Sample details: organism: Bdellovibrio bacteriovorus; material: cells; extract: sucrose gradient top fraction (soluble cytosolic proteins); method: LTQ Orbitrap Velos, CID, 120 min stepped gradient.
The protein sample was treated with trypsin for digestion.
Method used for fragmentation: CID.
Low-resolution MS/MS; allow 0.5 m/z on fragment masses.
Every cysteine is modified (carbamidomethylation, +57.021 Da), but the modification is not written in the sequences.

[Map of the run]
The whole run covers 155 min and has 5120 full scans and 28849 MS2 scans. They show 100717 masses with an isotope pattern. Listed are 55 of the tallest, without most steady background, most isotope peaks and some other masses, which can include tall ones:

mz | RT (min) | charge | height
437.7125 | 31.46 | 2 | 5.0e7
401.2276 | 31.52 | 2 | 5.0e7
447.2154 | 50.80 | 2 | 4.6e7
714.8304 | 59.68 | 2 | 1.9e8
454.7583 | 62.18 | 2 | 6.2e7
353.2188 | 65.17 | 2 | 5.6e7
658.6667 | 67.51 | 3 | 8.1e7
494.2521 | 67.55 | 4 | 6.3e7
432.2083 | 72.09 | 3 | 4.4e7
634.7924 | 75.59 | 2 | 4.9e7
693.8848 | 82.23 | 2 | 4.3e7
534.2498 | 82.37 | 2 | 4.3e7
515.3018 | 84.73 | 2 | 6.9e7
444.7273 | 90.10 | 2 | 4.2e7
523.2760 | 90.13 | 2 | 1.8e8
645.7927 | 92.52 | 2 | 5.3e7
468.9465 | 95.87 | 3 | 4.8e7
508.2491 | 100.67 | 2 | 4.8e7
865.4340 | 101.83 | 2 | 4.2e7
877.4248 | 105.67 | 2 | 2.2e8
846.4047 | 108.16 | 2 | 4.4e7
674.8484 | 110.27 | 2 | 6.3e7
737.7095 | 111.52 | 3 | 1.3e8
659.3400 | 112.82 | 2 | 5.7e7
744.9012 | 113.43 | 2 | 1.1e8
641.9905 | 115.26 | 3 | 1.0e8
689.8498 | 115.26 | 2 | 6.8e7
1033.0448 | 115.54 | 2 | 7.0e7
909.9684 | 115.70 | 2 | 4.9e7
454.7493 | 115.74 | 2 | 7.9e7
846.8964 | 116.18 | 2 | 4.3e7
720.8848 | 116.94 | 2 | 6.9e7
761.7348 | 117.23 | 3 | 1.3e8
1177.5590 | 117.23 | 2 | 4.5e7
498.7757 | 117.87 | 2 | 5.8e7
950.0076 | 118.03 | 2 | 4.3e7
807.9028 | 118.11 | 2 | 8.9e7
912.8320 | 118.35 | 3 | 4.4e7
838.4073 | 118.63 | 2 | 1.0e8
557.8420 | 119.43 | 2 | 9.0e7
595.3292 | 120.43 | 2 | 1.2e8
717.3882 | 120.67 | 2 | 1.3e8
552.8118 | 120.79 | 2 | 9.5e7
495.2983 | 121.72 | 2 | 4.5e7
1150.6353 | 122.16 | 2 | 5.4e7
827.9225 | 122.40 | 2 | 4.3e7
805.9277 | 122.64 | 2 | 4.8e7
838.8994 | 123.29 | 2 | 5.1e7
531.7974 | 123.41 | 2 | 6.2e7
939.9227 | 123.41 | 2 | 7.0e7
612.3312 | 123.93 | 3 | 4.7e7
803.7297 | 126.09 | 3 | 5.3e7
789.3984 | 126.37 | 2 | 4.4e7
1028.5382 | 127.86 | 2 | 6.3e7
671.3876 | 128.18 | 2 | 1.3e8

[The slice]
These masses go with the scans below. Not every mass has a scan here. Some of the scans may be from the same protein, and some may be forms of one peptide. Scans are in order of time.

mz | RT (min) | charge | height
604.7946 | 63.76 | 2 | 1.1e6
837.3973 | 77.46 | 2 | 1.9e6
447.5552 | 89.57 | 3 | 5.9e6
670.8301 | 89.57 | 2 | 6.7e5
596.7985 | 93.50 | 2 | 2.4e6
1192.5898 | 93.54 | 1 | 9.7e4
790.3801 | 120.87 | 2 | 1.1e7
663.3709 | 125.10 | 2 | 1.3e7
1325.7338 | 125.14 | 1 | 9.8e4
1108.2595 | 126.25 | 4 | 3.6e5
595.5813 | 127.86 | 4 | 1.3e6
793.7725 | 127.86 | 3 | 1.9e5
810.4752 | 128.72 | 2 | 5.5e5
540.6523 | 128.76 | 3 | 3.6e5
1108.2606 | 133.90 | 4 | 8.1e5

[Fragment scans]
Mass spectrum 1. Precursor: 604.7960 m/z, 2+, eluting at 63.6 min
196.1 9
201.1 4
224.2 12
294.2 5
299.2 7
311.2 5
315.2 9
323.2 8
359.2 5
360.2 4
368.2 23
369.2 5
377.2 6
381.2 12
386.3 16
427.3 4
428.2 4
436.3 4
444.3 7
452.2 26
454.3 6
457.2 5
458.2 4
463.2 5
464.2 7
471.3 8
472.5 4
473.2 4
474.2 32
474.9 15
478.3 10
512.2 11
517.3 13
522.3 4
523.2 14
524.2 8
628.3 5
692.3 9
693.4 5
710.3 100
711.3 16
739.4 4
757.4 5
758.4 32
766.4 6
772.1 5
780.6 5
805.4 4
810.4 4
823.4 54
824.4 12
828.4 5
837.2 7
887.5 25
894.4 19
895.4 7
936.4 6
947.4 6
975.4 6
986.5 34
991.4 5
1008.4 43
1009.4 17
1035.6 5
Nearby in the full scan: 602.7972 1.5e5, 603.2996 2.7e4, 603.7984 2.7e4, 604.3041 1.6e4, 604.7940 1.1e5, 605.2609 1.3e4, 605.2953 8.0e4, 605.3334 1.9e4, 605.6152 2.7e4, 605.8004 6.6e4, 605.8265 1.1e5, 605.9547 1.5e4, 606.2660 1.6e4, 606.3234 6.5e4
Sequence: SINALEEAM(+15.99)SK
Estimated confidence: 0.99
What each peak is: y(3) 381.2, y(4) 452.2, y(6) 710.3, y(7) 823.4, y(8) 894.4, y(9) 1008.4, b(2) 201.1, b(3) 315.2, b(4) 386.3, b(6) 628.3, b(7) 757.4, b(8) 828.4, b(9) 975.4, y(6)-H2O 692.3, y(7)-H2O 805.4, y(9)-NH3 991.4, b(4)-H2O 368.2, b(7)-H2O 739.4, b(8)-H2O 810.4, a(5) 471.3, a(9) 947.4, y(6)-H2O 13C 693.4, y(6) 13C 711.3, y(7) 13C 824.4, y(8) 13C 895.4, y(9) 13C 1009.4

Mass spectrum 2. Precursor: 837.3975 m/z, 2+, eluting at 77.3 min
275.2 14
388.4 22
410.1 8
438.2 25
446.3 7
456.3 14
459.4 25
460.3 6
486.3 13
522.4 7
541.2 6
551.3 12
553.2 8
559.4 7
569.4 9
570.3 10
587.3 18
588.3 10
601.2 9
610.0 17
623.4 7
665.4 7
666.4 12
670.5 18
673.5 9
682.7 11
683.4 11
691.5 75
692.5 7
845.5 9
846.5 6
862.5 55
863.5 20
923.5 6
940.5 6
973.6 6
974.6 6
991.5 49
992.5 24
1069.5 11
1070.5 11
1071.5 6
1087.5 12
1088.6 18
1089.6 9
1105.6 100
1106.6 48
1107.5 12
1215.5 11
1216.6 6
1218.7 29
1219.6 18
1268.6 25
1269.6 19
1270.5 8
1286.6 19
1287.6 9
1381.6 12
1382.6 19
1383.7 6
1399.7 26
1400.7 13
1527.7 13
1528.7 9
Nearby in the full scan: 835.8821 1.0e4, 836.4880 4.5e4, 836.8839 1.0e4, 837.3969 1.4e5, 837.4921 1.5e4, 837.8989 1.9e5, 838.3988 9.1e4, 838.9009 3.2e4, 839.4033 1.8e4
Sequence: EYYLNEQM(+15.99)QAIQK
Estimated confidence: 0.99
What each peak is: y(2) 275.2, y(3) 388.4, y(4) 459.4, y(5) 587.3, y(7) 862.5, y(8) 991.5, y(9) 1105.6, y(9)++ 553.2, y(10) 1218.7, y(10)++ 610.0, y(11)++ 691.5, b(3) 456.3, b(5) 683.4, b(7) 940.5, b(8) 1087.5, b(9) 1215.5, b(10) 1286.6, b(11) 1399.7, b(12) 1527.7, y(5)-NH3 570.3, y(7)-NH3 845.5, y(8)-H2O 973.6, y(8)-NH3 974.6, y(9)-NH3 1088.6, b(3)-H2O 438.2, b(4)-H2O 551.3, b(5)-H2O 665.4, b(5)-NH3 666.4, b(7)-NH3 923.5, b(8)-H2O 1069.5, b(8)-NH3 1070.5, b(10)-H2O 1268.6, b(11)-NH3 1382.6, a(4) 541.2, b(4) or y(5)-H2O 569.4, b(11)-H2O or y(11) 1381.6, y(4) 13C 460.3, y(7)-NH3 13C 846.5, y(7) 13C 863.5, y(8) 13C 992.5, b(8)-NH3 13C 1071.5, y(9)-NH3 13C 1089.6, y(9) 13C 1106.6, b(9) 13C 1216.6, y(10) 13C 1219.6, b(10) 13C 1287.6, b(11)-NH3 13C 1383.7, b(11) 13C 1400.7, b(12) 13C 1528.7

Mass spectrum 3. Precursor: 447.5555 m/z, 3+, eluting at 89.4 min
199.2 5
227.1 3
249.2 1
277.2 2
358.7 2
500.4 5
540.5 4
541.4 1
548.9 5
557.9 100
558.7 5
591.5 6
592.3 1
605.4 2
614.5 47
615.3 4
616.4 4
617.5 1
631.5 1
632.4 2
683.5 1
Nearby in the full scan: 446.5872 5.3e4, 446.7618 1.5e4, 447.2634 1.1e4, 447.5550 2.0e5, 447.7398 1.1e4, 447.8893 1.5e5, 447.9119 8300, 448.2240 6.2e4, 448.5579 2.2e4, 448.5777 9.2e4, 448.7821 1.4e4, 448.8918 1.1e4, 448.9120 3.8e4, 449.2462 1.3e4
Sequence: ILDDDHWGLEK
Estimated confidence: 0.90
What each peak is: y(5) 632.4, y(8)++ 500.4, y(9)++ 557.9, y(10)++ 614.5, b(2) 227.1, y(9)-H2O++ 548.9, a(2) 199.2

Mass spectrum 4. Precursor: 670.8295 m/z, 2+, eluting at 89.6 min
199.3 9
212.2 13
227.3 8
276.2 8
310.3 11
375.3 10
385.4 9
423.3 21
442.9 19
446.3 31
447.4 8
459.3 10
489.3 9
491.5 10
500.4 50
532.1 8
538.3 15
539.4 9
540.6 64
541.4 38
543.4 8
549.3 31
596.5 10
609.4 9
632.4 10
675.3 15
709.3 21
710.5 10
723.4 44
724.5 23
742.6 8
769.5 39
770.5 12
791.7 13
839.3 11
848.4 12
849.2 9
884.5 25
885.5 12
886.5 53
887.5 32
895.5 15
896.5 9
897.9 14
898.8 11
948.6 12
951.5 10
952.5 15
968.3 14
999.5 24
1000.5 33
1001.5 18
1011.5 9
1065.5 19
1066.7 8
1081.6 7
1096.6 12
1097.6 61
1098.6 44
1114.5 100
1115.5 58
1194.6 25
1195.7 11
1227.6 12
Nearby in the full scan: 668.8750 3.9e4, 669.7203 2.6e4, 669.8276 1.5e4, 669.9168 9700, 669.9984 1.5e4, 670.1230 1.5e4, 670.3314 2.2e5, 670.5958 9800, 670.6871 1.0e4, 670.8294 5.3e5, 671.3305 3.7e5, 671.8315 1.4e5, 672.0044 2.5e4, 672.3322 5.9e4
Same neutral mass as scan 3, at another charge and at about the same time. Shared peaks include that scan's b(2), y(5) and y(8)++.
Sequence: ILDDDHWGLEK
Estimated confidence: 0.99
What each peak is: y(2) 276.2, y(4) 446.3, y(5) 632.4, y(6) 769.5, y(6)++ 385.4, y(7) 884.5, y(7)++ 442.9, y(8) 999.5, y(8)++ 500.4, y(9) 1114.5, y(10) 1227.6, b(2) 227.3, b(6) 709.3, b(7) 895.5, b(8) 952.5, b(9) 1065.5, b(10) 1194.6, a(2) 199.3, y(4) 13C 447.4, b(6) 13C 710.5, y(6) 13C 770.5, y(7) 13C 885.5, b(7) 13C 896.5, b(9) 13C 1066.7, y(9) 13C 1115.5, b(10) 13C 1195.7

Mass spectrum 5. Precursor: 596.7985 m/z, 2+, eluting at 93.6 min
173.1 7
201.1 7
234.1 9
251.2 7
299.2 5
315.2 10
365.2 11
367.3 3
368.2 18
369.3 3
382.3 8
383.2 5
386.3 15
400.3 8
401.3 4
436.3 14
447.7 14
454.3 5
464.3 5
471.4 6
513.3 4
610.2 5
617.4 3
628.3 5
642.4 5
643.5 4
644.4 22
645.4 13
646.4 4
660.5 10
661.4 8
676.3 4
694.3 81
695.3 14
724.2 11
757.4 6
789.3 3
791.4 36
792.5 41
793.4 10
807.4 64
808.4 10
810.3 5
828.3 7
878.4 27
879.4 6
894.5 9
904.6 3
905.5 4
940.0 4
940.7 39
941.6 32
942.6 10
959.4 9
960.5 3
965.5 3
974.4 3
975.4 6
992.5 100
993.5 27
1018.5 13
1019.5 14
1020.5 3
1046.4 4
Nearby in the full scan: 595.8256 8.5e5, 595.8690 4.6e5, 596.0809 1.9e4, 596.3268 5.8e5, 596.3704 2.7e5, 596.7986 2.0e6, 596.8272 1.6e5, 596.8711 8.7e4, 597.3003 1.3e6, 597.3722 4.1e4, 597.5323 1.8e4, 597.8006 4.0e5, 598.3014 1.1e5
Against scan 1, this peptide measures about 16.00 Da lighter. Shared peaks include scan 1's b(2), b(3), b(4), b(6), b(7) and b(8). Moved by the same mass: scan 1's b(9) to 959.4, y(3) to 365.2, y(4) to 436.3, y(6) to 694.3, y(7) to 807.4.
Sequence: SINALEEAMSK
Estimated confidence: 0.99
What each peak is: y(2) 234.1, y(3) 365.2, y(4) 436.3, y(6) 694.3, y(7) 807.4, y(8) 878.4, y(9) 992.5, b(2) 201.1, b(3) 315.2, b(4) 386.3, b(6) 628.3, b(7) 757.4, b(8) 828.3, b(9) 959.4, b(10) 1046.4, y(6)-H2O 676.3, y(9)-H2O 974.4, y(9)-NH3 975.4, b(4)-H2O 368.2, a(2) 173.1, a(10) 1018.5, y(6) 13C 695.3, y(7) 13C 808.4, y(8) 13C 879.4, b(9) 13C 960.5, y(9) 13C 993.5

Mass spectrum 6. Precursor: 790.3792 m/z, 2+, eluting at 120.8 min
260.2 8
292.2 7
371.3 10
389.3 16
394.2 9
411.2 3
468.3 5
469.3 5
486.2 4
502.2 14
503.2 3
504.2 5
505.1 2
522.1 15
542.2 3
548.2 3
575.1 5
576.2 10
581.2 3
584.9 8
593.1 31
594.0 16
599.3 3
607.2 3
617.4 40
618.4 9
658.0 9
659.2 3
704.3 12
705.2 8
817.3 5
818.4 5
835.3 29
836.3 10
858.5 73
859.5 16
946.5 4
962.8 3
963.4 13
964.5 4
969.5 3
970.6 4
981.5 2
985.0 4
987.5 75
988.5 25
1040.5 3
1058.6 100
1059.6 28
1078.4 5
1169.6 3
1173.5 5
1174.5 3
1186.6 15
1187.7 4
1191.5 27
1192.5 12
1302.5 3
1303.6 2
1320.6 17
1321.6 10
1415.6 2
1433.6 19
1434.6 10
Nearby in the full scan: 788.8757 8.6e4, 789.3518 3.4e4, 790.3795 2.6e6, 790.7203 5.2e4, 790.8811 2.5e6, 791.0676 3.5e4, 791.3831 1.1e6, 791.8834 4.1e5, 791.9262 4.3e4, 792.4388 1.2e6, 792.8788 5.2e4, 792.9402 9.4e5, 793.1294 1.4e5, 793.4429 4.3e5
Sequence: DDYQAELQDLEIK
Estimated confidence: 0.99
What each peak is: y(2) 260.2, y(3) 389.3, y(4) 502.2, y(5) 617.4, y(7) 858.5, y(8) 987.5, y(9) 1058.6, y(10) 1186.6, b(3) 394.2, b(4) 522.1, b(5) 593.1, b(7) 835.3, b(8) 963.4, b(9) 1078.4, b(10) 1191.5, b(11) 1320.6, b(12) 1433.6, y(3)-H2O 371.3, y(5)-H2O 599.3, y(8)-H2O 969.5, y(8)-NH3 970.6, y(9)-H2O 1040.5, y(10)-NH3 1169.6, y(10)-H2O++ 584.9, b(4)-H2O 504.2, b(5)-H2O 575.1, b(5)-NH3 576.2, b(6)-H2O 704.3, b(7)-H2O 817.3, b(7)-NH3 818.4, b(10)-H2O 1173.5, b(11)-H2O 1302.5, b(12)-H2O 1415.6, y(4) 13C 503.2, b(5) 13C 594.0, y(5) 13C 618.4, b(7) 13C 836.3, y(7) 13C 859.5, b(8) 13C 964.5, y(8) 13C 988.5, y(9) 13C 1059.6, y(10) 13C 1187.7, b(10) 13C 1192.5, b(11) 13C 1321.6, b(12) 13C 1434.6

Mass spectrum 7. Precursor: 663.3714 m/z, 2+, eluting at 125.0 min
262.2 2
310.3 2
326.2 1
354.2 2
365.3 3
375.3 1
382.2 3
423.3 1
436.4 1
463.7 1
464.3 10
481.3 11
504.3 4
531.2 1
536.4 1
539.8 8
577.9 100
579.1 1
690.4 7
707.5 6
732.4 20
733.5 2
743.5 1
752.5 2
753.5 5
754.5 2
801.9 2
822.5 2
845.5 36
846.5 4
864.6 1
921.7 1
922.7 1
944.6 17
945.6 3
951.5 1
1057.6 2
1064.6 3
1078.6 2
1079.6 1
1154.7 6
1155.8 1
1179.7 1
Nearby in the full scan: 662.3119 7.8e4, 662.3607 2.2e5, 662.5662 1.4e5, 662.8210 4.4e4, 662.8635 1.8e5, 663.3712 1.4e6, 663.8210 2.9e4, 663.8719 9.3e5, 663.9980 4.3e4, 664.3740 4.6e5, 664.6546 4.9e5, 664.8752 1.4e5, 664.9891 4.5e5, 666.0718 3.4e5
Sequence: GNPLVLLDEIDK
Estimated confidence: 0.99
What each peak is: y(2) 262.2, y(3) 375.3, y(4) 504.3, y(6) 732.4, y(7) 845.5, y(8) 944.6, y(9) 1057.6, y(10) 1154.7, y(10)++ 577.9, b(4) 382.2, b(5) 481.3, b(7) 707.5, b(8) 822.5, b(9) 951.5, b(10) 1064.6, b(11) 1179.7, b(4)-NH3 365.3, b(5)-NH3 464.3, b(7)-NH3 690.4, y(6) 13C 733.5, y(7) 13C 846.5, y(8) 13C 945.6, y(10) 13C 1155.8

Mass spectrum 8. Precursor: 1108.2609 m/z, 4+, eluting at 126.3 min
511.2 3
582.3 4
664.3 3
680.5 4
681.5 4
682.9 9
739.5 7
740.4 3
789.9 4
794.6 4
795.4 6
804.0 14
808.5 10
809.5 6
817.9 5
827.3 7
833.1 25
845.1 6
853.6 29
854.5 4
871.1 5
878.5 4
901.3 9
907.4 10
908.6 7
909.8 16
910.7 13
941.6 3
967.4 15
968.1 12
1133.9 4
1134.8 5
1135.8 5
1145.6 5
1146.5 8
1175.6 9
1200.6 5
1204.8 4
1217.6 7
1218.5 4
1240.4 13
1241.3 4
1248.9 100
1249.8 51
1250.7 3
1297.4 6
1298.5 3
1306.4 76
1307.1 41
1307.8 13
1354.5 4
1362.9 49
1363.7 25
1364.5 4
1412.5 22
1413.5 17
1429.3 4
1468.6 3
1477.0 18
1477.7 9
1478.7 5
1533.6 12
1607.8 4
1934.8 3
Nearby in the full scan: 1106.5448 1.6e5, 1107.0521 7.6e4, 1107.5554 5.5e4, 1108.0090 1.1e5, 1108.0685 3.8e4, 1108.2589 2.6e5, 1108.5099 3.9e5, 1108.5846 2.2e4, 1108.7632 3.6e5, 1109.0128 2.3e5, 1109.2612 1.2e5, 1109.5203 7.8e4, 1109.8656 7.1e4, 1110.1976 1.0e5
Sequence: MANDFRGDPAAAM(+15.99)LEVLDPEQNNNFQDHYLELEYDLSK as its M+1 isotope
Estimated confidence: 0.20
Not ruled out: MANDFRGDPAAAM(+15.99)LEVLDPEQN(+0.98)NNFQDHYLELEYDLSK - 0.15; MANDFRGDPAAAM(+15.99)LEVLDPEQNN(+0.98)NFQDHYLELEYDLSK - 0.15; MANDFRGDPAAAM(+15.99)LEVLDPEQNNN(+0.98)FQDHYLELEYDLSK - 0.15
What each peak is for the leading candidate: y(20)++ 1248.9, y(20)+++ 833.1, y(21)++ 1306.4, y(22)++ 1362.9, y(23)++ 1412.5, y(24)++ 1477.0, y(25)++ 1533.6, b(8) 907.4, b(11) 1146.5, b(12) 1217.6, b(13)++ 682.9, b(14) 1477.7, b(14)++ 739.5, b(15)++ 804.0, b(16)++ 853.6, b(17)++ 909.8, b(18)++ 967.4, b(8) 13C 908.6, b(12) 13C 1218.5, b(14) 13C 1478.7

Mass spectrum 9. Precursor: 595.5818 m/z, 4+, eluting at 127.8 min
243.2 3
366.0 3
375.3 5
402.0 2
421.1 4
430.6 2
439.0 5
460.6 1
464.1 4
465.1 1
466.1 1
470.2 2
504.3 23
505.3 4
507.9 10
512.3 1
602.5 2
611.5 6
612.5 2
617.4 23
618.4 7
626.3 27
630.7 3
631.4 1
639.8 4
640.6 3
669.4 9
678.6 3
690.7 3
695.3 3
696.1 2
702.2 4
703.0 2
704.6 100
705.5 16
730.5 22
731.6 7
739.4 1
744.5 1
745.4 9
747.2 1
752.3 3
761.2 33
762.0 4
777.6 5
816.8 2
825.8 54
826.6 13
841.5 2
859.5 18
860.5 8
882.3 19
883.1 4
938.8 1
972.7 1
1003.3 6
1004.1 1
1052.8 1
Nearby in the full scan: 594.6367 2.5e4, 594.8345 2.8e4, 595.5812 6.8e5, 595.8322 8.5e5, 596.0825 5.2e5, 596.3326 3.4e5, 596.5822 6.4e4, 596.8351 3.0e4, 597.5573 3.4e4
Sequence: RLEHLLNLMTGEIEILEVEK
Estimated confidence: 0.99
What each peak is: y(3) 375.3, y(4) 504.3, y(5) 617.4, y(6) 730.5, y(7) 859.5, b(7)++ 439.0, b(10)++ 611.5, b(11)++ 639.8, b(12)++ 704.6, b(13)++ 761.2, b(13)+++ 507.9, b(14)++ 825.8, b(15)++ 882.3, b(16)+++ 626.3, b(17)+++ 669.4, b(10)-H2O++ 602.5, b(6)-NH3 or b(19)+++ 745.4, y(4) 13C 505.3, y(5) 13C 618.4, y(6) 13C 731.6, y(7) 13C 860.5

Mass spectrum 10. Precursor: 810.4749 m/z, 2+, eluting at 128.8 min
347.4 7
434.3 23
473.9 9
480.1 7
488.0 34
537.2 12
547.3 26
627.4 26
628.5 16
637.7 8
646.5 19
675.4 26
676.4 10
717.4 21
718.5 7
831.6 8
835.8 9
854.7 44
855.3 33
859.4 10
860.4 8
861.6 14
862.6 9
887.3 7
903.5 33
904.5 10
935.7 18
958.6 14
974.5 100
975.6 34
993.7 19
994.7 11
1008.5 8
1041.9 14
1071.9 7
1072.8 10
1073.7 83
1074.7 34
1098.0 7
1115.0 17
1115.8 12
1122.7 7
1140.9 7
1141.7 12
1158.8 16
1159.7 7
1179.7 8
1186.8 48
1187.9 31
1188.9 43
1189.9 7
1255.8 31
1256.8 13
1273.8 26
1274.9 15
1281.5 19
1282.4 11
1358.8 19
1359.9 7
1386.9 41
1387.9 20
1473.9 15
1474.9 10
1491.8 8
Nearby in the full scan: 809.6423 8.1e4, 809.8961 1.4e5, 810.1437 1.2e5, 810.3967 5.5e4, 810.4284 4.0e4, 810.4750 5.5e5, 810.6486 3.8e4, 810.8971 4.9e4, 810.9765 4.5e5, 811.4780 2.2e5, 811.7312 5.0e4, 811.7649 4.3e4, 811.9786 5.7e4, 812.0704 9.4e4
Sequence: DRILEYLAVLSISK
Estimated confidence: 0.99
What each peak is: y(3) 347.4, y(4) 434.3, y(5) 547.3, y(6) 646.5, y(7) 717.4, y(9) 993.7, y(10) 1122.7, b(5) 627.4, b(7) 903.5, b(8) 974.5, b(8)++ 488.0, b(9) 1073.7, b(10) 1186.8, b(11) 1273.8, b(12) 1386.9, b(13) 1473.9, b(11)-H2O 1255.8, a(12) 1358.8, y(7) 13C 718.5, b(7) 13C 904.5, b(8) 13C 975.6, y(9) 13C 994.7, b(9) 13C 1074.7, b(10) 13C 1187.9, b(11) 13C 1274.9, b(12) 13C 1387.9, b(13) 13C 1474.9

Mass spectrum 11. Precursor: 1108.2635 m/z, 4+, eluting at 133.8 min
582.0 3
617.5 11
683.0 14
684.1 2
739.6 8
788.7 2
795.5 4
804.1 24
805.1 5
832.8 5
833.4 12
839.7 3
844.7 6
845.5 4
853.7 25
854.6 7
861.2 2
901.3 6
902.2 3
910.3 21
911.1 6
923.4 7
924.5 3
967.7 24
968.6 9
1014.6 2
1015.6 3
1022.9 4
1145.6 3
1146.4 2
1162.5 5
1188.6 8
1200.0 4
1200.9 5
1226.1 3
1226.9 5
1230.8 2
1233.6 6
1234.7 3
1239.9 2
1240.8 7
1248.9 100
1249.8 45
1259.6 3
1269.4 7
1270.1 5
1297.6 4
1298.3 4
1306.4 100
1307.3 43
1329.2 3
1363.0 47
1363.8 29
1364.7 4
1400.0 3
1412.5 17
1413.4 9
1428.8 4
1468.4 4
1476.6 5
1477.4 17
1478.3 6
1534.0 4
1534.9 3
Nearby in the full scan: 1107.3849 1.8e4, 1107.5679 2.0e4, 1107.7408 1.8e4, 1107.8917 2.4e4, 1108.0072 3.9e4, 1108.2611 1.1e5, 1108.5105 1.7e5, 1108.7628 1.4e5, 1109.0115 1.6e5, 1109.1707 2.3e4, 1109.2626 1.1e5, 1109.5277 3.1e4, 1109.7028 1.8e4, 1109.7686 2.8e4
Sequence: M(+15.99)ANDFRGDPAAAMLEVLDPEQNNNFQDHYLELEYDLSK as its M+1 isotope
Estimated confidence: 0.65
Not ruled out: M(+15.99)ANDFRGDPAAAMLEVLDPEQN(+0.98)NNFQDHYLELEYDLSK - 0.10; M(+15.99)ANDFRGDPAAAMLEVLDPEQNN(+0.98)NFQDHYLELEYDLSK - 0.05; M(+15.99)ANDFRGDPAAAMLEVLDPEQNNN(+0.98)FQDHYLELEYDLSK - 0.05
What each peak is for the leading candidate: y(20)++ 1248.9, y(21)++ 1306.4, y(22)++ 1363.0, y(23)++ 1412.5, b(8) 923.4, b(11) 1162.5, b(12) 1233.6, b(12)++ 617.5, b(13)++ 683.0, b(15)++ 804.1, b(16)++ 853.7, b(17)++ 910.3, b(18)++ 967.7, b(8) 13C 924.5, b(12) 13C 1234.7

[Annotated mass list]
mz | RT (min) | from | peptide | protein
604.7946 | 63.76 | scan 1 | SINALEEAM(+15.99)SK | lon
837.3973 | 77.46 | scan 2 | EYYLNEQM(+15.99)QAIQK | lon
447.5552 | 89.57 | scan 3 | ILDDDHWGLEK | lon
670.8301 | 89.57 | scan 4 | ILDDDHWGLEK | lon
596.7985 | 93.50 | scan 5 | SINALEEAMSK | lon
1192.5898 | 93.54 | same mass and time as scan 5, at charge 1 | SINALEEAMSK | lon
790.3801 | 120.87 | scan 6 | DDYQAELQDLEIK | lon
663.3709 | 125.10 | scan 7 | GNPLVLLDEIDK | lon
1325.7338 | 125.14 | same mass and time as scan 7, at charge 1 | GNPLVLLDEIDK | lon
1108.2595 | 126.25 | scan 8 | MANDFRGDPAAAM(+15.99)LEVLDPEQNNNFQDHYLELEYDLSK as its M+1 isotope (only a guess) | lon, if the peptide is right
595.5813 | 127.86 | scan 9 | RLEHLLNLMTGEIEILEVEK | lon
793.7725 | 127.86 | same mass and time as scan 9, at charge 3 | RLEHLLNLMTGEIEILEVEK | lon
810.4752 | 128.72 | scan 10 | DRILEYLAVLSISK | lon
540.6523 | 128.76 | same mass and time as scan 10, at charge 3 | DRILEYLAVLSISK | lon
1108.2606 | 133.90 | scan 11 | M(+15.99)ANDFRGDPAAAMLEVLDPEQNNNFQDHYLELEYDLSK as its M+1 isotope (modification uncertain) | lon

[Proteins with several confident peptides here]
- Scans 1, 2, 3, 4, 5, 6, 7, 9, 10 and 11: 8 peptides of Lon protease (lon, Q6MH16). These scans cover residues 34-44, 190-209, 225-237, 243-255, 317-327, 330-343 and 414-463 of its 831 residues. Scan 8 may belong here too.